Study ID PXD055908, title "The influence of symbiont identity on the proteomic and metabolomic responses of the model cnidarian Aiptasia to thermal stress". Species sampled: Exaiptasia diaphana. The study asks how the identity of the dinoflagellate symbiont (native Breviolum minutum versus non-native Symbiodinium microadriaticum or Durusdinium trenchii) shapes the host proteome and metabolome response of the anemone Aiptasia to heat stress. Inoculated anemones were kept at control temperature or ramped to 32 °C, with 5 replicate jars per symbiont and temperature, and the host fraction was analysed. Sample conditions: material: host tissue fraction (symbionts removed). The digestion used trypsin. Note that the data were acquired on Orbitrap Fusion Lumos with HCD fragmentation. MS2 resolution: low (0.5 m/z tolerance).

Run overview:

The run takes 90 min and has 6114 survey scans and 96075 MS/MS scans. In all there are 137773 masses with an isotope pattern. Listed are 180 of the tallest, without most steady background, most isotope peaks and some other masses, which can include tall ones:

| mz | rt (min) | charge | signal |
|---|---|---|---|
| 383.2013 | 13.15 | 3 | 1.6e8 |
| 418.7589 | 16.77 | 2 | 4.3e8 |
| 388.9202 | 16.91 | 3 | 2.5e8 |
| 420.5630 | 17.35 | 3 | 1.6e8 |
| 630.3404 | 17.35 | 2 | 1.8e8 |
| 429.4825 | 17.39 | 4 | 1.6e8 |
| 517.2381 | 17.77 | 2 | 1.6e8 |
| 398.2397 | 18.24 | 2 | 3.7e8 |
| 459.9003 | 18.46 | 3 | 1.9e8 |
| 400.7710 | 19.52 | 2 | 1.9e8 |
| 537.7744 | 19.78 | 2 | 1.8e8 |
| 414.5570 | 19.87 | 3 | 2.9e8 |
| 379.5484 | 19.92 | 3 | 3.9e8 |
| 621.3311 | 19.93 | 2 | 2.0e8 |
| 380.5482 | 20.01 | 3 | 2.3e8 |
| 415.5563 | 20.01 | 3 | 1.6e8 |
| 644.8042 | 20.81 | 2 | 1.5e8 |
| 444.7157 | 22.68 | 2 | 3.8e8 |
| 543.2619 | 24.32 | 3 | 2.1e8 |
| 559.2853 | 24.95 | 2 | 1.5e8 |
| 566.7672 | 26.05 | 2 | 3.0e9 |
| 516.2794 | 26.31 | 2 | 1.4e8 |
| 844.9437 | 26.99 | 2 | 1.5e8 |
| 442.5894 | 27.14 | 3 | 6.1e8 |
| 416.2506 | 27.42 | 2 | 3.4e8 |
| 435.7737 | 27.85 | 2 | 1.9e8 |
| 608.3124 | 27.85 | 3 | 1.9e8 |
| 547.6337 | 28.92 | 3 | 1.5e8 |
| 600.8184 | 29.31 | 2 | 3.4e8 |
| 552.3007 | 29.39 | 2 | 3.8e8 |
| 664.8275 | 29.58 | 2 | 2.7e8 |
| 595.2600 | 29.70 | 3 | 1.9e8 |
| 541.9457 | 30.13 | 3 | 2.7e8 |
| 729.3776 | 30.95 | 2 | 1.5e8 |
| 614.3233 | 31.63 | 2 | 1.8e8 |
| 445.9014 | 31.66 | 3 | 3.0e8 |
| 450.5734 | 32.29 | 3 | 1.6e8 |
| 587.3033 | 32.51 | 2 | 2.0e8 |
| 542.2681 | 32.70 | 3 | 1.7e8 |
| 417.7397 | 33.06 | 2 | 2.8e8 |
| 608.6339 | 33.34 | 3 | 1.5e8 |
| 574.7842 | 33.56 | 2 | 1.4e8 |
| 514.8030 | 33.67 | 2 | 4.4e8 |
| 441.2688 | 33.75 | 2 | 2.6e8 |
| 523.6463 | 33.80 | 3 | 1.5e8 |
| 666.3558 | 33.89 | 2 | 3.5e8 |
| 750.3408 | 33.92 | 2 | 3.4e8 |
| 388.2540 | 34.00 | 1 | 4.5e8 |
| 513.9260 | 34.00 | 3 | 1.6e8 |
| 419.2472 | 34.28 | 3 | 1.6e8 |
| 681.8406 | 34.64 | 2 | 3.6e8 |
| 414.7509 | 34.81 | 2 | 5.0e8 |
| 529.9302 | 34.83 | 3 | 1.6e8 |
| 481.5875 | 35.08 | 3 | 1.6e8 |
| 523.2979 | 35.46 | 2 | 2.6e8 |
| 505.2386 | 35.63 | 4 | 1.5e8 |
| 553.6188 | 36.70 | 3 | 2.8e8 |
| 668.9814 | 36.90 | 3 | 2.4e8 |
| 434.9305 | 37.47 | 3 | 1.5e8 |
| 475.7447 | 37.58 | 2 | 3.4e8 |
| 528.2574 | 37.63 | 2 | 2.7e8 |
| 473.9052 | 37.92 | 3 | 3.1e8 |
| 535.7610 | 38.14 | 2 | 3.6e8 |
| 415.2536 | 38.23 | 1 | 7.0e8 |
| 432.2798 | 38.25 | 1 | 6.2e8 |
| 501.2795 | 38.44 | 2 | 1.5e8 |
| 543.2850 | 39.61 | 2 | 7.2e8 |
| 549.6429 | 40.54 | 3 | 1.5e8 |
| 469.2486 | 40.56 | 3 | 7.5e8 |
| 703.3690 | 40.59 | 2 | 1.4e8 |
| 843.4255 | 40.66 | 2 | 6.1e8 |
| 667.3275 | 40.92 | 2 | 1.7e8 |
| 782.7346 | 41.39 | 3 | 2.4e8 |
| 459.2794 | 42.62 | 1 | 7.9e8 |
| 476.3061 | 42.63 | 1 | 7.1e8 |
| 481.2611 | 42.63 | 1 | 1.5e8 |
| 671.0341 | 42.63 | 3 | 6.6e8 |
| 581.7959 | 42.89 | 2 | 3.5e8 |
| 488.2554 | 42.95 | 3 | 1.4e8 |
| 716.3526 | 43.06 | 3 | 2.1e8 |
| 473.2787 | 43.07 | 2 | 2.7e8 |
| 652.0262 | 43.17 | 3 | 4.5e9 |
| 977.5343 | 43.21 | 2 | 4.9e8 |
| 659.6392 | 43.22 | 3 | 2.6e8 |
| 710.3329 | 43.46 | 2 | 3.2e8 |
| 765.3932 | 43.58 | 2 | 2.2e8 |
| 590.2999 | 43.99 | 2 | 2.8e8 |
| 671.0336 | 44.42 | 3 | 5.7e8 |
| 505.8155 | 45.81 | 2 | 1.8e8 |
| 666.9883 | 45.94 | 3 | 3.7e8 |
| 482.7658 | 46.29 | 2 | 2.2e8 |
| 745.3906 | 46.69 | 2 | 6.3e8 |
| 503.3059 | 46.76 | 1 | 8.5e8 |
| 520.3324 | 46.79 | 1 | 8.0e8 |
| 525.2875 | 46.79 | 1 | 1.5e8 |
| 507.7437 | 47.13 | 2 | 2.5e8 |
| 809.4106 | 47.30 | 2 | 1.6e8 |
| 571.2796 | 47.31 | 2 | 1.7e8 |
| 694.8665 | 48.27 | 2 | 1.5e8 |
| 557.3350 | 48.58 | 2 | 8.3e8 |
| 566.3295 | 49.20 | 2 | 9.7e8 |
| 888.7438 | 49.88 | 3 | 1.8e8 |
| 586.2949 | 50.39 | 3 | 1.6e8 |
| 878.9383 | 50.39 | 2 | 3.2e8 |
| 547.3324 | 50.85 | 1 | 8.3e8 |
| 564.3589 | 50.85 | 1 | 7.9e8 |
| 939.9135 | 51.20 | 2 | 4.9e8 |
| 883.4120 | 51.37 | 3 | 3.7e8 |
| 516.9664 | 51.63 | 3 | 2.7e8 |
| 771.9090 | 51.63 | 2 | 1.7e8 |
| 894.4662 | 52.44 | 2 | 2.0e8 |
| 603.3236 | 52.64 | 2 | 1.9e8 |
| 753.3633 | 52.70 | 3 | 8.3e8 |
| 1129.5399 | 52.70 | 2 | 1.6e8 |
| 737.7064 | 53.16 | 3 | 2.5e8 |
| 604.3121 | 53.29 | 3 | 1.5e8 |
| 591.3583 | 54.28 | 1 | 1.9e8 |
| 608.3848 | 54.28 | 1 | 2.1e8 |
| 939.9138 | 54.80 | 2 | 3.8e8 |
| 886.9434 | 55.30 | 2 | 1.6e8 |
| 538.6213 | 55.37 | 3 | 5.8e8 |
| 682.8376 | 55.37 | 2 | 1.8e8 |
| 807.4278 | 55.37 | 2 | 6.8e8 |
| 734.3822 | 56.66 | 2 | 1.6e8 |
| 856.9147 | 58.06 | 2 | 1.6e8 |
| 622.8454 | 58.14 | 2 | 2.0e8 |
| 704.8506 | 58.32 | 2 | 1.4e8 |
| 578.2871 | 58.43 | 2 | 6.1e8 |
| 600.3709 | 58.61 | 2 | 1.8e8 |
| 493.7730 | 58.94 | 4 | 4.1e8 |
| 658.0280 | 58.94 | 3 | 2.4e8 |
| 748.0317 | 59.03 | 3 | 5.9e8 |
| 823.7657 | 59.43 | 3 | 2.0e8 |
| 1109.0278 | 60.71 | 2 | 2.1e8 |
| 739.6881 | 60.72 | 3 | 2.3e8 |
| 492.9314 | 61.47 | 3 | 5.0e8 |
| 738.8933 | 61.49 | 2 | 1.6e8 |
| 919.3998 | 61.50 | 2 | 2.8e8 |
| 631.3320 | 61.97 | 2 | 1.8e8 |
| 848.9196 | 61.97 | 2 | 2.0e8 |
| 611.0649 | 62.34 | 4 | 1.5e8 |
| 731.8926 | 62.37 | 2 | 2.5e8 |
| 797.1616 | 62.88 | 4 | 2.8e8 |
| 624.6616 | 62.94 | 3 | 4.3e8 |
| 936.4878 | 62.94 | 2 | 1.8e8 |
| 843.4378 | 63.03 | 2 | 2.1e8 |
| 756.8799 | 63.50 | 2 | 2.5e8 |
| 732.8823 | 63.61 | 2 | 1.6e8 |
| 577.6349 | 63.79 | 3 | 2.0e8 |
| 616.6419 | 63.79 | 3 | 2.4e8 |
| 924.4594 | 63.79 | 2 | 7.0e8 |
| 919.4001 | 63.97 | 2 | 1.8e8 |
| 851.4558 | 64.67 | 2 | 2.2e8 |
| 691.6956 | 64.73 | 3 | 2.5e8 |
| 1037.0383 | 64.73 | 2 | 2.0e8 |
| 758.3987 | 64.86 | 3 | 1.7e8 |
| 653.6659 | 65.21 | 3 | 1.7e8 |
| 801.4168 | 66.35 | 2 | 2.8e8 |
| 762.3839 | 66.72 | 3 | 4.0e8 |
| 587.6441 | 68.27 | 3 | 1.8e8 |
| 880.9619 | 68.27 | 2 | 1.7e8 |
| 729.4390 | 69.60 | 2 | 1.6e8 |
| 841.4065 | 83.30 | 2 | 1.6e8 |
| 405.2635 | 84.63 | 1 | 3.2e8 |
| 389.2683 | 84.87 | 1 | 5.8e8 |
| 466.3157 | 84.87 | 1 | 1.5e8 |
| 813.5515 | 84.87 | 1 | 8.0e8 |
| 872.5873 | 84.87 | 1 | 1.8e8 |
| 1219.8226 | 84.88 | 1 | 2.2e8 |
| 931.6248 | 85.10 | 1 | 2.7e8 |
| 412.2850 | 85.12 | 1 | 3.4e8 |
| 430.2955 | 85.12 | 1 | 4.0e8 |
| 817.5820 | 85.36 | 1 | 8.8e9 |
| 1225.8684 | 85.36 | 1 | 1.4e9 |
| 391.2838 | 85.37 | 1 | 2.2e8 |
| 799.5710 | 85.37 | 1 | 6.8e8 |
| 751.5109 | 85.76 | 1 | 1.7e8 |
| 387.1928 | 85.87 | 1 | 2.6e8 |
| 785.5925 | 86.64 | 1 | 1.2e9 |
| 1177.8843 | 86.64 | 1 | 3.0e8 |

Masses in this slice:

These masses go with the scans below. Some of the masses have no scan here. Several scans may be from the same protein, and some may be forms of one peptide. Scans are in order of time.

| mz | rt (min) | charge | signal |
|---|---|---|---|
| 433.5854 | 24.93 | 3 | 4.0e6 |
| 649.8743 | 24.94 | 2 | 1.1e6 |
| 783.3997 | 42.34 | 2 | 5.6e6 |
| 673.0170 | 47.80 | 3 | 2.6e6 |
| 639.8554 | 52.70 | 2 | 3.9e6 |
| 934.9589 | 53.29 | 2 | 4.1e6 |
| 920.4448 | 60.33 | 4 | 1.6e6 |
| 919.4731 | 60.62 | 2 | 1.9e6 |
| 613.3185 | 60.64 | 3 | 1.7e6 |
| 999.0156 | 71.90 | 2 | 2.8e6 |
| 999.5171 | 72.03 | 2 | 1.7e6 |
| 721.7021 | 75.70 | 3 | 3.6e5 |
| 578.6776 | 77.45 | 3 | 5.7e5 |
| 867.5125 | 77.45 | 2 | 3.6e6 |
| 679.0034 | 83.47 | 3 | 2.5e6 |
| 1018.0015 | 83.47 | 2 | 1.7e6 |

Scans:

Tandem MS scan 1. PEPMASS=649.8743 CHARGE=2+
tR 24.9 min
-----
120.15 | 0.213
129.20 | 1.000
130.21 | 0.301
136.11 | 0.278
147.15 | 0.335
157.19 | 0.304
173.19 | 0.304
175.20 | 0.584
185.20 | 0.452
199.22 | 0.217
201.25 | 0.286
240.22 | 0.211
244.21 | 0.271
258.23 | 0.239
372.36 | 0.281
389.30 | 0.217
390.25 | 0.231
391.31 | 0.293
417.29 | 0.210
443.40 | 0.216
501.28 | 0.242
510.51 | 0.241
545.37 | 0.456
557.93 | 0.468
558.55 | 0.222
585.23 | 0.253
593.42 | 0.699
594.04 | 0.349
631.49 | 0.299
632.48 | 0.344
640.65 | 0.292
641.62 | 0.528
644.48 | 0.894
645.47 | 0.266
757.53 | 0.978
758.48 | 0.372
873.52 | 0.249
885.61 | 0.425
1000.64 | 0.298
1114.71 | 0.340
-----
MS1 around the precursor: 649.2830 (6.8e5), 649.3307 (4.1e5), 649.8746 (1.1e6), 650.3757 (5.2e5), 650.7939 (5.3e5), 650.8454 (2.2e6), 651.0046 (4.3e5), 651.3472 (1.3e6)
Candidates, best first:
#1 IANDKLVQIER (prob. 99%)
Identified fragments:
-----
120.15 | 0.213 [unassigned]
129.20 | 1.000 [unassigned]
130.21 | 0.301 [unassigned]
136.11 | 0.278 [unassigned]
147.15 | 0.335 [unassigned]
157.19 | 0.304 [a2 or y1-H2O]
173.19 | 0.304 [unassigned]
175.20 | 0.584 [y1]
185.20 | 0.452 [b2]
199.22 | 0.217 [unassigned]
201.25 | 0.286 [unassigned]
240.22 | 0.211 [unassigned]
244.21 | 0.271 [unassigned]
258.23 | 0.239 [unassigned]
372.36 | 0.281 [unassigned]
389.30 | 0.217 [unassigned]
390.25 | 0.231 [unassigned]
391.31 | 0.293 [unassigned]
417.29 | 0.210 [y3]
443.40 | 0.216 [y7 2+]
501.28 | 0.242 [unassigned]
510.51 | 0.241 [unassigned]
545.37 | 0.456 [y4]
557.93 | 0.468 [y9 2+]
558.55 | 0.222 [unassigned]
585.23 | 0.253 [unassigned]
593.42 | 0.699 [y10 2+]
594.04 | 0.349 [unassigned]
631.49 | 0.299 [unassigned]
632.48 | 0.344 [unassigned]
640.65 | 0.292 [unassigned]
641.62 | 0.528 [unassigned]
644.48 | 0.894 [y5]
645.47 | 0.266 [y5 iso1]
757.53 | 0.978 [y6]
758.48 | 0.372 [y6 iso1]
873.52 | 0.249 [unassigned]
885.61 | 0.425 [y7]
1000.64 | 0.298 [y8]
1114.71 | 0.340 [y9]
-----

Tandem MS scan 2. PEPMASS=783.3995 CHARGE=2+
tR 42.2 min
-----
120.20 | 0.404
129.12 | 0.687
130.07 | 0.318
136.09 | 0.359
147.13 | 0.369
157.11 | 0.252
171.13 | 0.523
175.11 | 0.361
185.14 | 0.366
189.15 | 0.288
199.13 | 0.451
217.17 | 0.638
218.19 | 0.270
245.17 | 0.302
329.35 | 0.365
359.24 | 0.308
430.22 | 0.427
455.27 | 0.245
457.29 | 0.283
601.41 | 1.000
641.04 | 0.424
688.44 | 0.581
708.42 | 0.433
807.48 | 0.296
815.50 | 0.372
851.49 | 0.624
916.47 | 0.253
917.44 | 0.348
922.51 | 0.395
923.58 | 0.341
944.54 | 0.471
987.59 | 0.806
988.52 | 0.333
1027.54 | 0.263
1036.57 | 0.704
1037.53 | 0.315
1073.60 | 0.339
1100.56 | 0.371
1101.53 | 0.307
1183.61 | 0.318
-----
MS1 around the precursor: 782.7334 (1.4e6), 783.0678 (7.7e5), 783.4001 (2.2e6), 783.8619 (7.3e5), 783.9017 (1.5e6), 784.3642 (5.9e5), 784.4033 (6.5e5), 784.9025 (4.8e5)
Candidates, best first:
#1 VVSPFNAYSPSGNVK (prob. 99%)
Identified fragments:
-----
120.20 | 0.404 [immonium F]
129.12 | 0.687 [y1-H2O]
130.07 | 0.318 [unassigned]
136.09 | 0.359 [immonium Y]
147.13 | 0.369 [y1]
157.11 | 0.252 [unassigned]
171.13 | 0.523 [a2]
175.11 | 0.361 [unassigned]
185.14 | 0.366 [unassigned]
189.15 | 0.288 [unassigned]
199.13 | 0.451 [b2]
217.17 | 0.638 [unassigned]
218.19 | 0.270 [unassigned]
245.17 | 0.302 [unassigned]
329.35 | 0.365 [unassigned]
359.24 | 0.308 [unassigned]
430.22 | 0.427 [unassigned]
455.27 | 0.245 [unassigned]
457.29 | 0.283 [unassigned]
601.41 | 1.000 [y6]
641.04 | 0.424 [y12 2+]
688.44 | 0.581 [y7]
708.42 | 0.433 [unassigned]
807.48 | 0.296 [unassigned]
815.50 | 0.372 [unassigned]
851.49 | 0.624 [y8]
916.47 | 0.253 [unassigned]
917.44 | 0.348 [unassigned]
922.51 | 0.395 [y9]
923.58 | 0.341 [unassigned]
944.54 | 0.471 [unassigned]
987.59 | 0.806 [unassigned]
988.52 | 0.333 [unassigned]
1027.54 | 0.263 [unassigned]
1036.57 | 0.704 [y10]
1037.53 | 0.315 [y10 iso1]
1073.60 | 0.339 [unassigned]
1100.56 | 0.371 [unassigned]
1101.53 | 0.307 [unassigned]
1183.61 | 0.318 [y11]
-----

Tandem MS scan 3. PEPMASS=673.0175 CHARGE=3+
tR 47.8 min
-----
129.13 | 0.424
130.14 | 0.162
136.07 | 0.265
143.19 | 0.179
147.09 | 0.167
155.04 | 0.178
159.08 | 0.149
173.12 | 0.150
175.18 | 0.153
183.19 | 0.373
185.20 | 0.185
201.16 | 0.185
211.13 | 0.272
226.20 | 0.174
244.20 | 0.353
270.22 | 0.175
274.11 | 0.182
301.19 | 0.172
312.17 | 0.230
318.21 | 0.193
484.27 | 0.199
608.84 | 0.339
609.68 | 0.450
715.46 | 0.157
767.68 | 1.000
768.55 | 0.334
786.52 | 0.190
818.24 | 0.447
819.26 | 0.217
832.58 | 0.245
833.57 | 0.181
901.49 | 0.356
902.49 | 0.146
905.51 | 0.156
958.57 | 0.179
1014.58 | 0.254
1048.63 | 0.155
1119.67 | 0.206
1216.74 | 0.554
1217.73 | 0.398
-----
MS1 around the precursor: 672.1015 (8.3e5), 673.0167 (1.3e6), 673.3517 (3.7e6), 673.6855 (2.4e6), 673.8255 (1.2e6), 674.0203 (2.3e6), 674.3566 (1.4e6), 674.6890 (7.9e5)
Candidates, best first:
#1 GDPLTPGYPATDGIYRVPK (prob. 99%)
Identified fragments:
-----
129.13 | 0.424 [y1-H2O]
130.14 | 0.162 [unassigned]
136.07 | 0.265 [immonium Y]
143.19 | 0.179 [unassigned]
147.09 | 0.167 [y1]
155.04 | 0.178 [b2-H2O]
159.08 | 0.149 [unassigned]
173.12 | 0.150 [b2]
175.18 | 0.153 [unassigned]
183.19 | 0.373 [unassigned]
185.20 | 0.185 [unassigned]
201.16 | 0.185 [unassigned]
211.13 | 0.272 [unassigned]
226.20 | 0.174 [y2-H2O]
244.20 | 0.353 [y2]
270.22 | 0.175 [b3]
274.11 | 0.182 [unassigned]
301.19 | 0.172 [unassigned]
312.17 | 0.230 [unassigned]
318.21 | 0.193 [unassigned]
484.27 | 0.199 [b5]
608.84 | 0.339 [y11 2+]
609.68 | 0.450 [unassigned]
715.46 | 0.157 [unassigned]
767.68 | 1.000 [y14 2+]
768.55 | 0.334 [unassigned]
786.52 | 0.190 [unassigned]
818.24 | 0.447 [y15 2+]
819.26 | 0.217 [unassigned]
832.58 | 0.245 [y7]
833.57 | 0.181 [unassigned]
901.49 | 0.356 [unassigned]
902.49 | 0.146 [unassigned]
905.51 | 0.156 [unassigned]
958.57 | 0.179 [unassigned]
1014.58 | 0.254 [unassigned]
1048.63 | 0.155 [y9]
1119.67 | 0.206 [y10]
1216.74 | 0.554 [y11]
1217.73 | 0.398 [y11 iso1]
-----

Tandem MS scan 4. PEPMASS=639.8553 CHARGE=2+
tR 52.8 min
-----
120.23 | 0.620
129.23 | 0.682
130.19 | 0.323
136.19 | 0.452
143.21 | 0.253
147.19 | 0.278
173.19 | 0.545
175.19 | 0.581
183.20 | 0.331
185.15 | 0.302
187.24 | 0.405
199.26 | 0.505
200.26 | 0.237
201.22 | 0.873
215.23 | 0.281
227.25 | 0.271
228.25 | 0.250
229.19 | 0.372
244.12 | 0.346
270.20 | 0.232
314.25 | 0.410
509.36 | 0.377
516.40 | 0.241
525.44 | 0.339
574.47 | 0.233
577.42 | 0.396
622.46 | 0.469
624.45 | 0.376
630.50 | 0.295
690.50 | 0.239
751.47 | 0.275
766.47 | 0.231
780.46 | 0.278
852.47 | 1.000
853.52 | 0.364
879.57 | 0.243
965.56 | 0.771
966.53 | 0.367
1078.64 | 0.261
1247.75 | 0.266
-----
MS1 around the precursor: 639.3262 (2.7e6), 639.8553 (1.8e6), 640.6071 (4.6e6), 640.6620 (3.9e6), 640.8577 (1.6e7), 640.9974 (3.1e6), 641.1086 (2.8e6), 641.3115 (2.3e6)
Candidates, best first:
#1 SLIITELGYNR (prob. 99%)
Identified fragments:
-----
120.23 | 0.620 [unassigned]
129.23 | 0.682 [unassigned]
130.19 | 0.323 [unassigned]
136.19 | 0.452 [immonium Y]
143.21 | 0.253 [unassigned]
147.19 | 0.278 [unassigned]
173.19 | 0.545 [a2]
175.19 | 0.581 [y1]
183.20 | 0.331 [b2-H2O]
185.15 | 0.302 [unassigned]
187.24 | 0.405 [unassigned]
199.26 | 0.505 [unassigned]
200.26 | 0.237 [unassigned]
201.22 | 0.873 [b2]
215.23 | 0.281 [unassigned]
227.25 | 0.271 [unassigned]
228.25 | 0.250 [unassigned]
229.19 | 0.372 [unassigned]
244.12 | 0.346 [unassigned]
270.20 | 0.232 [unassigned]
314.25 | 0.410 [b3]
509.36 | 0.377 [y4]
516.40 | 0.241 [unassigned]
525.44 | 0.339 [unassigned]
574.47 | 0.233 [unassigned]
577.42 | 0.396 [unassigned]
622.46 | 0.469 [y5]
624.45 | 0.376 [unassigned]
630.50 | 0.295 [unassigned]
690.50 | 0.239 [unassigned]
751.47 | 0.275 [y6]
766.47 | 0.231 [unassigned]
780.46 | 0.278 [unassigned]
852.47 | 1.000 [y7]
853.52 | 0.364 [y7 iso1]
879.57 | 0.243 [unassigned]
965.56 | 0.771 [y8]
966.53 | 0.367 [y8 iso1]
1078.64 | 0.261 [y9]
1247.75 | 0.266 [unassigned]
-----

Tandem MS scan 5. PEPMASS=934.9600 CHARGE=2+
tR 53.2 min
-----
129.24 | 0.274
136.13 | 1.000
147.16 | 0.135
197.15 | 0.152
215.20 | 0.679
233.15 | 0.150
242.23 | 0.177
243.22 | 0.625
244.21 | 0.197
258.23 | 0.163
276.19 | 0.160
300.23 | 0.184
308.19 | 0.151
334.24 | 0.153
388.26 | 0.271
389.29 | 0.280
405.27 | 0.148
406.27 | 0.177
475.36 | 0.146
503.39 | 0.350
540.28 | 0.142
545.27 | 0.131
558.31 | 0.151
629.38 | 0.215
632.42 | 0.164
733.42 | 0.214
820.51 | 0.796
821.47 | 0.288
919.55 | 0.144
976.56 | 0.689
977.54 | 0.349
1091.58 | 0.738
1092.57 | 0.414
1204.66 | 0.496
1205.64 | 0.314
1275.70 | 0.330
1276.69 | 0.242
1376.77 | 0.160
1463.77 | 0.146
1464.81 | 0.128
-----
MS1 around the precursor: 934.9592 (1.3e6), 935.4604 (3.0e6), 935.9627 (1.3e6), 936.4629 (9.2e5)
Candidates, best first:
#1 ELYSTALDGVSTENLEK (prob. 99%)
Identified fragments:
-----
129.24 | 0.274 [y1-H2O]
136.13 | 1.000 [immonium Y]
147.16 | 0.135 [y1]
197.15 | 0.152 [unassigned]
215.20 | 0.679 [a2]
233.15 | 0.150 [unassigned]
242.23 | 0.177 [unassigned]
243.22 | 0.625 [b2]
244.21 | 0.197 [unassigned]
258.23 | 0.163 [y2-H2O]
276.19 | 0.160 [y2]
300.23 | 0.184 [unassigned]
308.19 | 0.151 [unassigned]
334.24 | 0.153 [unassigned]
388.26 | 0.271 [b3-H2O]
389.29 | 0.280 [y3]
405.27 | 0.148 [unassigned]
406.27 | 0.177 [b3]
475.36 | 0.146 [b4-H2O]
503.39 | 0.350 [y4]
540.28 | 0.142 [unassigned]
545.27 | 0.131 [unassigned]
558.31 | 0.151 [unassigned]
629.38 | 0.215 [y12-H2O 2+]
632.42 | 0.164 [y5]
733.42 | 0.214 [y6]
820.51 | 0.796 [y7]
821.47 | 0.288 [y7 iso1]
919.55 | 0.144 [y8]
976.56 | 0.689 [y9]
977.54 | 0.349 [y9 iso1]
1091.58 | 0.738 [y10]
1092.57 | 0.414 [y10 iso1]
1204.66 | 0.496 [y11]
1205.64 | 0.314 [y11 iso1]
1275.70 | 0.330 [y12]
1276.69 | 0.242 [y12 iso1]
1376.77 | 0.160 [y13]
1463.77 | 0.146 [y14]
1464.81 | 0.128 [y14 iso1]
-----

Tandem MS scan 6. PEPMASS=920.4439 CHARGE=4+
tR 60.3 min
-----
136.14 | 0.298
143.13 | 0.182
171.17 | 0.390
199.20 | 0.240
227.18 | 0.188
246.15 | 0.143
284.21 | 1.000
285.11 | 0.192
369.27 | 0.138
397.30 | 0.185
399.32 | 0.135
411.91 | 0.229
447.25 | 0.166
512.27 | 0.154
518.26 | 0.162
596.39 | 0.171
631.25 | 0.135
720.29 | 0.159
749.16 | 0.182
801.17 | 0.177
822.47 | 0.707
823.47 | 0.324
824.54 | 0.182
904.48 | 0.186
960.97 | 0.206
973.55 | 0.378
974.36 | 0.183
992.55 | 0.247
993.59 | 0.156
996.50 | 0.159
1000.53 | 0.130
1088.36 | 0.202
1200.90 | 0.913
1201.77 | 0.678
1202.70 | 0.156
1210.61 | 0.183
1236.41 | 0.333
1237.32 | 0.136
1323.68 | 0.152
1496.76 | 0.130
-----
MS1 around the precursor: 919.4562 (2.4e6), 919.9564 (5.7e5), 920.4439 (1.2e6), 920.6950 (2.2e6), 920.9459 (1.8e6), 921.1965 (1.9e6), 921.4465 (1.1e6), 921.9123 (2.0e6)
Candidates, best first:
#1 AVIIYSDPADYAPEGIDKTYPDYEGLPEHGVQR (prob. 90%)
Identified fragments:
-----
136.14 | 0.298 [immonium Y]
143.13 | 0.182 [a2]
171.17 | 0.390 [b2]
199.20 | 0.240 [b4 2+]
227.18 | 0.188 [unassigned]
246.15 | 0.143 [unassigned]
284.21 | 1.000 [b3]
285.11 | 0.192 [unassigned]
369.27 | 0.138 [a4]
397.30 | 0.185 [b4]
399.32 | 0.135 [unassigned]
411.91 | 0.229 [y7 2+]
447.25 | 0.166 [unassigned]
512.27 | 0.154 [unassigned]
518.26 | 0.162 [unassigned]
596.39 | 0.171 [y5]
631.25 | 0.135 [unassigned]
720.29 | 0.159 [unassigned]
749.16 | 0.182 [y13 2+]
801.17 | 0.177 [unassigned]
822.47 | 0.707 [y7]
823.47 | 0.324 [y7 iso1]
824.54 | 0.182 [unassigned]
904.48 | 0.186 [unassigned]
960.97 | 0.206 [unassigned]
973.55 | 0.378 [y26 3+]
974.36 | 0.183 [unassigned]
992.55 | 0.247 [y9]
993.59 | 0.156 [y9 iso1]
996.50 | 0.159 [unassigned]
1000.53 | 0.130 [unassigned]
1088.36 | 0.202 [unassigned]
1200.90 | 0.913 [y21 2+]
1201.77 | 0.678 [unassigned]
1202.70 | 0.156 [unassigned]
1210.61 | 0.183 [unassigned]
1236.41 | 0.333 [y22 2+]
1237.32 | 0.136 [unassigned]
1323.68 | 0.152 [unassigned]
1496.76 | 0.130 [y13]
-----

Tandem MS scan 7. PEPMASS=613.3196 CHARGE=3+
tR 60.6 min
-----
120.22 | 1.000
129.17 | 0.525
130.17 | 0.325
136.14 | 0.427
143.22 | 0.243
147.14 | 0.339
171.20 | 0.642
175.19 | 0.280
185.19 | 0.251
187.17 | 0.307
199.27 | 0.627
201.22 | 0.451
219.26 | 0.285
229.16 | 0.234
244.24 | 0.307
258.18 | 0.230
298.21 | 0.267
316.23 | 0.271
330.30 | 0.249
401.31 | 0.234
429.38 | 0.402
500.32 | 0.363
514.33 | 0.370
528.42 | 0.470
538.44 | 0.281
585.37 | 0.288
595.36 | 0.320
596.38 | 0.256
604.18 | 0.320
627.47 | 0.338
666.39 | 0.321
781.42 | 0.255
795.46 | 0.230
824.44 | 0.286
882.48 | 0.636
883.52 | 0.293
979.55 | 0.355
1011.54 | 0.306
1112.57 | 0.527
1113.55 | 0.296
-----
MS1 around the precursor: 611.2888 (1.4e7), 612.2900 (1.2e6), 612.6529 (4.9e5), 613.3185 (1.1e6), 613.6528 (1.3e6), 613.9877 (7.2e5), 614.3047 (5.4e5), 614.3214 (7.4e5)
Candidates, best first:
#1 VVVTDLVTETDQYVEK (prob. 99%)
Identified fragments:
-----
120.22 | 1.000 [unassigned]
129.17 | 0.525 [y1-H2O]
130.17 | 0.325 [unassigned]
136.14 | 0.427 [immonium Y]
143.22 | 0.243 [unassigned]
147.14 | 0.339 [y1]
171.20 | 0.642 [a2]
175.19 | 0.280 [unassigned]
185.19 | 0.251 [unassigned]
187.17 | 0.307 [unassigned]
199.27 | 0.627 [b2]
201.22 | 0.451 [unassigned]
219.26 | 0.285 [unassigned]
229.16 | 0.234 [unassigned]
244.24 | 0.307 [unassigned]
258.18 | 0.230 [y2-H2O]
298.21 | 0.267 [b3]
316.23 | 0.271 [unassigned]
330.30 | 0.249 [unassigned]
401.31 | 0.234 [unassigned]
429.38 | 0.402 [unassigned]
500.32 | 0.363 [unassigned]
514.33 | 0.370 [b5]
528.42 | 0.470 [unassigned]
538.44 | 0.281 [y4]
585.37 | 0.288 [unassigned]
595.36 | 0.320 [unassigned]
596.38 | 0.256 [unassigned]
604.18 | 0.320 [unassigned]
627.47 | 0.338 [b6]
666.39 | 0.321 [y5]
781.42 | 0.255 [y6]
795.46 | 0.230 [unassigned]
824.44 | 0.286 [unassigned]
882.48 | 0.636 [y7]
883.52 | 0.293 [y7 iso1]
979.55 | 0.355 [unassigned]
1011.54 | 0.306 [y8]
1112.57 | 0.527 [y9]
1113.55 | 0.296 [y9 iso1]
-----

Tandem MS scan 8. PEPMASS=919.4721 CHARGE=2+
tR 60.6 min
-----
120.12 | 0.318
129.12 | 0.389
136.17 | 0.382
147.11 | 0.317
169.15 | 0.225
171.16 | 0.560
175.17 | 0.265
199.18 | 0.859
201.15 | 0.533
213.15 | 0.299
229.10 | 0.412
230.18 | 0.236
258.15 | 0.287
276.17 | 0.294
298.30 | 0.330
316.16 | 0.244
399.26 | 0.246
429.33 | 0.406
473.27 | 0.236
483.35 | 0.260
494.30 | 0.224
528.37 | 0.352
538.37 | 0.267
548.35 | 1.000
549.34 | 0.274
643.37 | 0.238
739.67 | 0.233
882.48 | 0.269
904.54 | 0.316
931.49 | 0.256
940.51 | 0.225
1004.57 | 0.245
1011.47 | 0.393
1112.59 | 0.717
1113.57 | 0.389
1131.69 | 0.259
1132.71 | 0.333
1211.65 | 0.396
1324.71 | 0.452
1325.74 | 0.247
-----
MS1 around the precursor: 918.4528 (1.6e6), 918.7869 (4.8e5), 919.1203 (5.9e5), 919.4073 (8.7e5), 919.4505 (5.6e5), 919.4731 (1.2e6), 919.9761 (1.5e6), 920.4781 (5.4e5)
Same neutral mass as scan 7, at another charge and at about the same time. The peaks in common include that scan's b2, b3, y1, y4, y7, y8 and y9.
Candidates, best first:
#1 VVVTDLVTETDQYVEK (prob. 99%)
Identified fragments:
-----
120.12 | 0.318 [unassigned]
129.12 | 0.389 [y1-H2O]
136.17 | 0.382 [immonium Y]
147.11 | 0.317 [y1]
169.15 | 0.225 [unassigned]
171.16 | 0.560 [a2]
175.17 | 0.265 [unassigned]
199.18 | 0.859 [b2]
201.15 | 0.533 [unassigned]
213.15 | 0.299 [unassigned]
229.10 | 0.412 [unassigned]
230.18 | 0.236 [unassigned]
258.15 | 0.287 [y2-H2O]
276.17 | 0.294 [y2]
298.30 | 0.330 [b3]
316.16 | 0.244 [unassigned]
399.26 | 0.246 [b4]
429.33 | 0.406 [unassigned]
473.27 | 0.236 [unassigned]
483.35 | 0.260 [unassigned]
494.30 | 0.224 [unassigned]
528.37 | 0.352 [unassigned]
538.37 | 0.267 [y4]
548.35 | 1.000 [unassigned]
549.34 | 0.274 [unassigned]
643.37 | 0.238 [unassigned]
739.67 | 0.233 [unassigned]
882.48 | 0.269 [y7]
904.54 | 0.316 [unassigned]
931.49 | 0.256 [unassigned]
940.51 | 0.225 [unassigned]
1004.57 | 0.245 [unassigned]
1011.47 | 0.393 [y8]
1112.59 | 0.717 [y9]
1113.57 | 0.389 [y9 iso1]
1131.69 | 0.259 [unassigned]
1132.71 | 0.333 [unassigned]
1211.65 | 0.396 [y10]
1324.71 | 0.452 [y11]
1325.74 | 0.247 [y11 iso1]
-----

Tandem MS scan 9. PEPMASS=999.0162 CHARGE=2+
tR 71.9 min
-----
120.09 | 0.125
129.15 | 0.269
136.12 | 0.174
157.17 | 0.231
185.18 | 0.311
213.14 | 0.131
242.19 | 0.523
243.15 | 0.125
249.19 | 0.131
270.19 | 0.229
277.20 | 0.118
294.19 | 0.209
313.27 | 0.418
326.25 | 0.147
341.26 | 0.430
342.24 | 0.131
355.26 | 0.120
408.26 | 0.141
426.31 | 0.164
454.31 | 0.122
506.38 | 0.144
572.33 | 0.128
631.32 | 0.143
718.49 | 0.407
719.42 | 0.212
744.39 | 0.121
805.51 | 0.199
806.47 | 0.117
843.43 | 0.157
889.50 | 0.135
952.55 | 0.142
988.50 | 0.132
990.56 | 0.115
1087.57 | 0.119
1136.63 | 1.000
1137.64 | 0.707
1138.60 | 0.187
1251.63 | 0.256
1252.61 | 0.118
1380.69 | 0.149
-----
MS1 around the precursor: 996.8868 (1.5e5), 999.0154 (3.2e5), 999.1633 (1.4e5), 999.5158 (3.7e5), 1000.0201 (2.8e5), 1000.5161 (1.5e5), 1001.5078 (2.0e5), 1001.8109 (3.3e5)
Candidates, best first:
#1 AIGVLYEDPSFSPDLVFK (prob. 99%)
Identified fragments:
-----
120.09 | 0.125 [immonium F]
129.15 | 0.269 [y1-H2O]
136.12 | 0.174 [immonium Y]
157.17 | 0.231 [a2]
185.18 | 0.311 [b2]
213.14 | 0.131 [unassigned]
242.19 | 0.523 [b3]
243.15 | 0.125 [unassigned]
249.19 | 0.131 [unassigned]
270.19 | 0.229 [unassigned]
277.20 | 0.118 [y2-NH3]
294.19 | 0.209 [y2]
313.27 | 0.418 [a4]
326.25 | 0.147 [unassigned]
341.26 | 0.430 [b4]
342.24 | 0.131 [unassigned]
355.26 | 0.120 [unassigned]
408.26 | 0.141 [unassigned]
426.31 | 0.164 [a5]
454.31 | 0.122 [b5]
506.38 | 0.144 [y4]
572.33 | 0.128 [unassigned]
631.32 | 0.143 [unassigned]
718.49 | 0.407 [y6]
719.42 | 0.212 [y6 iso1]
744.39 | 0.121 [unassigned]
805.51 | 0.199 [y7]
806.47 | 0.117 [y7 iso1]
843.43 | 0.157 [b8-H2O]
889.50 | 0.135 [unassigned]
952.55 | 0.142 [y8]
988.50 | 0.132 [unassigned]
990.56 | 0.115 [unassigned]
1087.57 | 0.119 [unassigned]
1136.63 | 1.000 [y10]
1137.64 | 0.707 [y10 iso1]
1138.60 | 0.187 [unassigned]
1251.63 | 0.256 [y11]
1252.61 | 0.118 [y11 iso1]
1380.69 | 0.149 [y12]
-----

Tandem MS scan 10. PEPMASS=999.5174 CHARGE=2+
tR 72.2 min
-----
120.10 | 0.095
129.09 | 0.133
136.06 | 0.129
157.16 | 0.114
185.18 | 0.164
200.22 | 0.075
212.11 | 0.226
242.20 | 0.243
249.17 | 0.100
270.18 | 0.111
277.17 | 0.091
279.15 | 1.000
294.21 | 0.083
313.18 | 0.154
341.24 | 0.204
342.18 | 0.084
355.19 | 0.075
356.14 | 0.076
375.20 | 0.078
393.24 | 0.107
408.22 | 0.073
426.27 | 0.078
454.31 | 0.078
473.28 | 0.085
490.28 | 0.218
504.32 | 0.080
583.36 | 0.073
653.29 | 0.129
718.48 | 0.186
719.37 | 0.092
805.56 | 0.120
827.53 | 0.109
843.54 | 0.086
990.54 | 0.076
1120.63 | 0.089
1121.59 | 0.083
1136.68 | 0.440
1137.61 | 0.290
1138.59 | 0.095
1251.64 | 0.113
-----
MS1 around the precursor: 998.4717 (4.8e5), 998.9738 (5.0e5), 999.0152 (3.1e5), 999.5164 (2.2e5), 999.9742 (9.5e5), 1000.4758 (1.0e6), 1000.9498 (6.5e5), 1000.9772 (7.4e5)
Candidates, best first:
#1 AIGVLYEDPSFSPDLVFK isolated at M+1 (prob. 99%)
Identified fragments:
-----
120.10 | 0.095 [immonium F]
129.09 | 0.133 [y1-H2O]
136.06 | 0.129 [immonium Y]
157.16 | 0.114 [a2]
185.18 | 0.164 [b2]
200.22 | 0.075 [unassigned]
212.11 | 0.226 [unassigned]
242.20 | 0.243 [b3]
249.17 | 0.100 [unassigned]
270.18 | 0.111 [unassigned]
277.17 | 0.091 [y2-NH3]
279.15 | 1.000 [unassigned]
294.21 | 0.083 [y2]
313.18 | 0.154 [a4]
341.24 | 0.204 [b4]
342.18 | 0.084 [unassigned]
355.19 | 0.075 [unassigned]
356.14 | 0.076 [unassigned]
375.20 | 0.078 [y3-H2O]
393.24 | 0.107 [y3]
408.22 | 0.073 [unassigned]
426.27 | 0.078 [a5]
454.31 | 0.078 [b5]
473.28 | 0.085 [unassigned]
490.28 | 0.218 [unassigned]
504.32 | 0.080 [unassigned]
583.36 | 0.073 [unassigned]
653.29 | 0.129 [unassigned]
718.48 | 0.186 [y6]
719.37 | 0.092 [y6 iso1]
805.56 | 0.120 [y7]
827.53 | 0.109 [unassigned]
843.54 | 0.086 [b8-H2O]
990.54 | 0.076 [unassigned]
1120.63 | 0.089 [unassigned]
1121.59 | 0.083 [unassigned]
1136.68 | 0.440 [y10]
1137.61 | 0.290 [y10 iso1]
1138.59 | 0.095 [unassigned]
1251.64 | 0.113 [y11]
-----

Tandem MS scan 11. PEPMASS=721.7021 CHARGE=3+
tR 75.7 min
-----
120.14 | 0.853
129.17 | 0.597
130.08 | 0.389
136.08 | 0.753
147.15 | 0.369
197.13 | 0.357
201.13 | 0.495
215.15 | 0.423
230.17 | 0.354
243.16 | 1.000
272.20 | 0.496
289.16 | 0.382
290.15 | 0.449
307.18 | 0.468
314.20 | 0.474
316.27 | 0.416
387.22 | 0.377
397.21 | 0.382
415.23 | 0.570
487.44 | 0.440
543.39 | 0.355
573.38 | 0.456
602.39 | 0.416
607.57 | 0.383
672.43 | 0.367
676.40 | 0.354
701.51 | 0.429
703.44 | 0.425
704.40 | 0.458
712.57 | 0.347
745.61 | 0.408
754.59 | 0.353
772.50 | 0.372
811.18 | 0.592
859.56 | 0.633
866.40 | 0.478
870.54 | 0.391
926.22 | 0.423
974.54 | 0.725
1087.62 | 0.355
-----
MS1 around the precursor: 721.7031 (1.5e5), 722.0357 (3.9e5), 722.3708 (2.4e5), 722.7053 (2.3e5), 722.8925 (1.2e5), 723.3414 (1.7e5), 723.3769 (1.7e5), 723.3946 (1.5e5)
Candidates, best first:
#1 [Acetyl]-AEATQLQEYLDSAVDIARK (prob. 99%)
Identified fragments:
-----
120.14 | 0.853 [unassigned]
129.17 | 0.597 [y1-H2O]
130.08 | 0.389 [unassigned]
136.08 | 0.753 [immonium Y]
147.15 | 0.369 [y1]
197.13 | 0.357 [unassigned]
201.13 | 0.495 [unassigned]
215.15 | 0.423 [a2]
230.17 | 0.354 [unassigned]
243.16 | 1.000 [b2]
272.20 | 0.496 [unassigned]
289.16 | 0.382 [unassigned]
290.15 | 0.449 [unassigned]
307.18 | 0.468 [unassigned]
314.20 | 0.474 [b3]
316.27 | 0.416 [unassigned]
387.22 | 0.377 [unassigned]
397.21 | 0.382 [b4-H2O]
415.23 | 0.570 [b4]
487.44 | 0.440 [y4]
543.39 | 0.355 [b5]
573.38 | 0.456 [unassigned]
602.39 | 0.416 [y5]
607.57 | 0.383 [unassigned]
672.43 | 0.367 [unassigned]
676.40 | 0.354 [unassigned]
701.51 | 0.429 [y6]
703.44 | 0.425 [unassigned]
704.40 | 0.458 [unassigned]
712.57 | 0.347 [unassigned]
745.61 | 0.408 [unassigned]
754.59 | 0.353 [y13 2+]
772.50 | 0.372 [y7]
811.18 | 0.592 [y14 2+]
859.56 | 0.633 [y8]
866.40 | 0.478 [unassigned]
870.54 | 0.391 [unassigned]
926.22 | 0.423 [unassigned]
974.54 | 0.725 [y9]
1087.62 | 0.355 [y10]
-----

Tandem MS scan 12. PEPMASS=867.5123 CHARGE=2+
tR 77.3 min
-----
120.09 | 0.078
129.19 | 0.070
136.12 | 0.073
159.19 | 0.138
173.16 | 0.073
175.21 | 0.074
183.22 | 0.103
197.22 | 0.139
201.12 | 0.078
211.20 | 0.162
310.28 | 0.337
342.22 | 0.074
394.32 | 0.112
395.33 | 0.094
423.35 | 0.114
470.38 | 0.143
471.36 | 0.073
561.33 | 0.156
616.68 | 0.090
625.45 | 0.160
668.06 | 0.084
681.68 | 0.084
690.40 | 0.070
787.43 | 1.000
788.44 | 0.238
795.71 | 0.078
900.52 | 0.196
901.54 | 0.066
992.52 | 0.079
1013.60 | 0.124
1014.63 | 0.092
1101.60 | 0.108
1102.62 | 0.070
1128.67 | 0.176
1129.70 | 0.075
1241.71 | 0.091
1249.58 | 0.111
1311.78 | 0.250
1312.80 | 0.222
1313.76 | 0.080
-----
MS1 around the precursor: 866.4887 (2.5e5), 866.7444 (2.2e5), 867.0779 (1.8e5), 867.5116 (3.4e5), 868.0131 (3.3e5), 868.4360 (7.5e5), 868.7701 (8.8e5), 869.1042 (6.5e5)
Candidates, best first:
#1 IPVLPISWADATPLLK (prob. 90%)
Identified fragments:
-----
120.09 | 0.078 [unassigned]
129.19 | 0.070 [y1-H2O]
136.12 | 0.073 [unassigned]
159.19 | 0.138 [immonium W]
173.16 | 0.073 [unassigned]
175.21 | 0.074 [unassigned]
183.22 | 0.103 [a2]
197.22 | 0.139 [unassigned]
201.12 | 0.078 [unassigned]
211.20 | 0.162 [b2]
310.28 | 0.337 [b3]
342.22 | 0.074 [unassigned]
394.32 | 0.112 [unassigned]
395.33 | 0.094 [unassigned]
423.35 | 0.114 [b4]
470.38 | 0.143 [y4]
471.36 | 0.073 [unassigned]
561.33 | 0.156 [unassigned]
616.68 | 0.090 [unassigned]
625.45 | 0.160 [y6-NH3]
668.06 | 0.084 [unassigned]
681.68 | 0.084 [unassigned]
690.40 | 0.070 [unassigned]
787.43 | 1.000 [unassigned]
788.44 | 0.238 [unassigned]
795.71 | 0.078 [unassigned]
900.52 | 0.196 [unassigned]
901.54 | 0.066 [unassigned]
992.52 | 0.079 [unassigned]
1013.60 | 0.124 [unassigned]
1014.63 | 0.092 [y9]
1101.60 | 0.108 [y10]
1102.62 | 0.070 [y10 iso1]
1128.67 | 0.176 [unassigned]
1129.70 | 0.075 [unassigned]
1241.71 | 0.091 [unassigned]
1249.58 | 0.111 [unassigned]
1311.78 | 0.250 [y12]
1312.80 | 0.222 [y12 iso1]
1313.76 | 0.080 [unassigned]
-----

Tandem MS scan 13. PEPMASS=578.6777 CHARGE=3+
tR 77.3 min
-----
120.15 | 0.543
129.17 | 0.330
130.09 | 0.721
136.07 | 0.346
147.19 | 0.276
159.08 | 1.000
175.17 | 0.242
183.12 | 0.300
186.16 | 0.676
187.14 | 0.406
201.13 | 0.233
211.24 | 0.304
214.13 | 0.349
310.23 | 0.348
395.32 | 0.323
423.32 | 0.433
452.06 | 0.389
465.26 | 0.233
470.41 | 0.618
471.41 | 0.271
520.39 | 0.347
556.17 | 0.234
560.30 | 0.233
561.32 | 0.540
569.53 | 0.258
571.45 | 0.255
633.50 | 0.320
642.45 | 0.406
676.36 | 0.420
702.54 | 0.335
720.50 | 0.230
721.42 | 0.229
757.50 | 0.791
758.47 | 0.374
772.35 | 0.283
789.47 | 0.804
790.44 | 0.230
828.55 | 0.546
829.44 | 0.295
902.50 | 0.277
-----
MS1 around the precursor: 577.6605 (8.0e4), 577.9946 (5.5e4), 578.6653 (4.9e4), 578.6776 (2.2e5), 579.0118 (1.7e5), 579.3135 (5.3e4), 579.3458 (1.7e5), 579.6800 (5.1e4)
The same neutral mass as scan 12, at another charge and at about the same time. Shared peaks include scan 12's b2, b3, b4 and y4.
Candidates, best first:
#1 IPVLPISWADATPLLK (prob. 99%)
Identified fragments:
-----
120.15 | 0.543 [unassigned]
129.17 | 0.330 [y1-H2O]
130.09 | 0.721 [unassigned]
136.07 | 0.346 [unassigned]
147.19 | 0.276 [y1]
159.08 | 1.000 [immonium W]
175.17 | 0.242 [unassigned]
183.12 | 0.300 [a2]
186.16 | 0.676 [unassigned]
187.14 | 0.406 [unassigned]
201.13 | 0.233 [unassigned]
211.24 | 0.304 [b2]
214.13 | 0.349 [unassigned]
310.23 | 0.348 [b3]
395.32 | 0.323 [unassigned]
423.32 | 0.433 [b4]
452.06 | 0.389 [unassigned]
465.26 | 0.233 [unassigned]
470.41 | 0.618 [y4]
471.41 | 0.271 [unassigned]
520.39 | 0.347 [b5]
556.17 | 0.234 [unassigned]
560.30 | 0.233 [unassigned]
561.32 | 0.540 [unassigned]
569.53 | 0.258 [unassigned]
571.45 | 0.255 [y5]
633.50 | 0.320 [b6]
642.45 | 0.406 [y6]
676.36 | 0.420 [unassigned]
702.54 | 0.335 [b7-H2O]
720.50 | 0.230 [b7]
721.42 | 0.229 [unassigned]
757.50 | 0.791 [y7]
758.47 | 0.374 [y7 iso1]
772.35 | 0.283 [unassigned]
789.47 | 0.804 [unassigned]
790.44 | 0.230 [unassigned]
828.55 | 0.546 [y8]
829.44 | 0.295 [y8 iso1]
902.50 | 0.277 [unassigned]
-----

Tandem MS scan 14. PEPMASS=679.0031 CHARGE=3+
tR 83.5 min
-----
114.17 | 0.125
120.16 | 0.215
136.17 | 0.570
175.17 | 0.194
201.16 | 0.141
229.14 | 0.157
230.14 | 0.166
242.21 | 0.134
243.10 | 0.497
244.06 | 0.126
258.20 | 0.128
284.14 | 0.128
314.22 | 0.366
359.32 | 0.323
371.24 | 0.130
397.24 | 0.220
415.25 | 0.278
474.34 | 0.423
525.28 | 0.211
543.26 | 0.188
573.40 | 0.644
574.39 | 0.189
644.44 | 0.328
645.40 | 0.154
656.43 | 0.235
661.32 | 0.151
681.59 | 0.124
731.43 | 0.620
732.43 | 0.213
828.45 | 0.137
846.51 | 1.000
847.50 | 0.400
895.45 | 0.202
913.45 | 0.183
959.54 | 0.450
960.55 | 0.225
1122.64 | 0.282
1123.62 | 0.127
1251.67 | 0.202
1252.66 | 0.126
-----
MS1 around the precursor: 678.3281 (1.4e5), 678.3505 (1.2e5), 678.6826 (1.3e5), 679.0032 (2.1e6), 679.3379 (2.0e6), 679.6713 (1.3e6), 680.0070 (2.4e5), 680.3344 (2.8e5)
Relative to scan 11, the neutral mass is about 128.10 Da lighter. Recurring here: that scan's b2, b3, b4 and b5. Shifted by that mass: that scan's y4 to 359.32 (y3 here), y5 to 474.34 (y4 here), y6 to 573.40 (y5 here), y7 to 644.44 (y6 here), y8 to 731.43 (y7 here).
Candidates, best first:
#1 [Acetyl]-AEATQLQEYLDSAVDIAR (prob. 99%)
Identified fragments:
-----
114.17 | 0.125 [b1]
120.16 | 0.215 [unassigned]
136.17 | 0.570 [immonium Y]
175.17 | 0.194 [y1]
201.16 | 0.141 [unassigned]
229.14 | 0.157 [y2-NH3]
230.14 | 0.166 [unassigned]
242.21 | 0.134 [unassigned]
243.10 | 0.497 [b2]
244.06 | 0.126 [unassigned]
258.20 | 0.128 [unassigned]
284.14 | 0.128 [unassigned]
314.22 | 0.366 [b3]
359.32 | 0.323 [y3]
371.24 | 0.130 [unassigned]
397.24 | 0.220 [b4-H2O]
415.25 | 0.278 [b4]
474.34 | 0.423 [y4]
525.28 | 0.211 [b5-H2O]
543.26 | 0.188 [b5]
573.40 | 0.644 [y5]
574.39 | 0.189 [y5 iso1]
644.44 | 0.328 [y6]
645.40 | 0.154 [y6 iso1]
656.43 | 0.235 [b6]
661.32 | 0.151 [unassigned]
681.59 | 0.124 [y12-H2O 2+]
731.43 | 0.620 [y7]
732.43 | 0.213 [y7 iso1]
828.45 | 0.137 [y8-H2O]
846.51 | 1.000 [y8]
847.50 | 0.400 [y8 iso1]
895.45 | 0.202 [b8-H2O or b16 2+]
913.45 | 0.183 [b8]
959.54 | 0.450 [y9]
960.55 | 0.225 [y9 iso1]
1122.64 | 0.282 [y10]
1123.62 | 0.127 [y10 iso1]
1251.67 | 0.202 [y11]
1252.66 | 0.126 [y11 iso1]
-----

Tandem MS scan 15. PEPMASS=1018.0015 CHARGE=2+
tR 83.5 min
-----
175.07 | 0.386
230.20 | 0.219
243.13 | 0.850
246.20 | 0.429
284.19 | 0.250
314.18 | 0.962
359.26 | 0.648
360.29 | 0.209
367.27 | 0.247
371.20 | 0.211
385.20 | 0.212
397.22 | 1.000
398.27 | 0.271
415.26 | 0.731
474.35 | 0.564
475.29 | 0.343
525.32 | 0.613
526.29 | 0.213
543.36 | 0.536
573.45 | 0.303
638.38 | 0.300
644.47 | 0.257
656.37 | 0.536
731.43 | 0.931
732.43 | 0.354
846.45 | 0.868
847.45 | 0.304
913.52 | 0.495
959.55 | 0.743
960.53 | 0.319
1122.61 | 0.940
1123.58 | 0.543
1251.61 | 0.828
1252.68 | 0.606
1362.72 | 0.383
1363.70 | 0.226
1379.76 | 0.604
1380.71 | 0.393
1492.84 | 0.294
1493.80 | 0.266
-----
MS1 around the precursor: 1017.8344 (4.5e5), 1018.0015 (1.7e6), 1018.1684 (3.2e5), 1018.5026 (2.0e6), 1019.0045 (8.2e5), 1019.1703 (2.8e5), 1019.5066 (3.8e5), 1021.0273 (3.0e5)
Same neutral mass as scan 14, at another charge and at about the same time. The peaks in common include scan 14's y4, y5, y6, y7, y8, y9, y10 and y11.
Candidates, best first:
#1 [Acetyl]-AEATQLQEYLDSAVDIAR (prob. 99%)
Identified fragments:
-----
175.07 | 0.386 [y1]
230.20 | 0.219 [unassigned]
243.13 | 0.850 [b2]
246.20 | 0.429 [y2]
284.19 | 0.250 [unassigned]
314.18 | 0.962 [b3]
359.26 | 0.648 [y3]
360.29 | 0.209 [y3 iso1]
367.27 | 0.247 [unassigned]
371.20 | 0.211 [unassigned]
385.20 | 0.212 [unassigned]
397.22 | 1.000 [b4-H2O]
398.27 | 0.271 [b4-H2O iso1]
415.26 | 0.731 [b4]
474.35 | 0.564 [y4]
475.29 | 0.343 [unassigned]
525.32 | 0.613 [b5-H2O]
526.29 | 0.213 [unassigned]
543.36 | 0.536 [b5]
573.45 | 0.303 [y5]
638.38 | 0.300 [b6-H2O]
644.47 | 0.257 [y6]
656.37 | 0.536 [b6]
731.43 | 0.931 [y7]
732.43 | 0.354 [y7 iso1]
846.45 | 0.868 [y8]
847.45 | 0.304 [y8 iso1]
913.52 | 0.495 [b8]
959.55 | 0.743 [y9]
960.53 | 0.319 [y9 iso1]
1122.61 | 0.940 [y10]
1123.58 | 0.543 [y10 iso1]
1251.61 | 0.828 [y11]
1252.68 | 0.606 [y11 iso1]
1362.72 | 0.383 [unassigned]
1363.70 | 0.226 [unassigned]
1379.76 | 0.604 [y12]
1380.71 | 0.393 [y12 iso1]
1492.84 | 0.294 [y13]
1493.80 | 0.266 [y13 iso1]
-----

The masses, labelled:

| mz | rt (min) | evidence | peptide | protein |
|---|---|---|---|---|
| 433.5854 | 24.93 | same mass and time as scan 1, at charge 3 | IANDKLVQIER | glutamate carboxypeptidase II (A0A913WVY8) |
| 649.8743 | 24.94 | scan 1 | IANDKLVQIER | glutamate carboxypeptidase II (A0A913WVY8) |
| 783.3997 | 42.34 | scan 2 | VVSPFNAYSPSGNVK | glutamate carboxypeptidase II (A0A913WVY8) |
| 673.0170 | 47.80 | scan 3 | GDPLTPGYPATDGIYRVPK | glutamate carboxypeptidase II (A0A913WVY8) |
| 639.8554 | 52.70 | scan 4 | SLIITELGYNR | Inositol-1-monophosphatase (A0A913XLZ8) |
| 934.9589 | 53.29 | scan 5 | ELYSTALDGVSTENLEK | glutamate carboxypeptidase II (A0A913WVY8) |
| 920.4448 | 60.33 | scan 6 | AVIIYSDPADYAPEGIDKTYPDYEGLPEHGVQR | glutamate carboxypeptidase II (A0A913WVY8) |
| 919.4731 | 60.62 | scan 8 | VVVTDLVTETDQYVEK | Inositol-1-monophosphatase (A0A913XLZ8) |
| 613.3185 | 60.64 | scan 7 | VVVTDLVTETDQYVEK | Inositol-1-monophosphatase (A0A913XLZ8) |
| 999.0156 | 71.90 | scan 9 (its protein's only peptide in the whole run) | AIGVLYEDPSFSPDLVFK | 5'-3' exoribonuclease (A0A913XLV4) (rests on one peptide) |
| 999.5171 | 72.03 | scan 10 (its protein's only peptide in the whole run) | AIGVLYEDPSFSPDLVFK isolated at M+1 | 5'-3' exoribonuclease (A0A913XLV4) (rests on one peptide) |
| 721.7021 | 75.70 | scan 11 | [Acetyl]-AEATQLQEYLDSAVDIARK | Inositol-1-monophosphatase (A0A913XLZ8) |
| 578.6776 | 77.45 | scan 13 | IPVLPISWADATPLLK | glutamate carboxypeptidase II (A0A913WVY8) |
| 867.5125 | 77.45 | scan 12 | IPVLPISWADATPLLK | glutamate carboxypeptidase II (A0A913WVY8) |
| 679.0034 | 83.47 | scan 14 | [Acetyl]-AEATQLQEYLDSAVDIAR | Inositol-1-monophosphatase (A0A913XLZ8) |
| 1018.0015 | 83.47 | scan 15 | [Acetyl]-AEATQLQEYLDSAVDIAR | Inositol-1-monophosphatase (A0A913XLZ8) |

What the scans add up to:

- Scans 1, 2, 3, 5, 6, 12 and 13: 6 peptides of glutamate carboxypeptidase II (A0A913WVY8). These scans cover residues 88-104, 187-201, 253-285, 293-311, 319-334 and 676-686 of its 760 residues.
- Scans 4, 7, 8, 11, 14 and 15: 4 peptides of Inositol-1-monophosphatase (A0A913XLZ8). These scans cover residues 2-20, 39-54 and 159-169 of its 278 residues.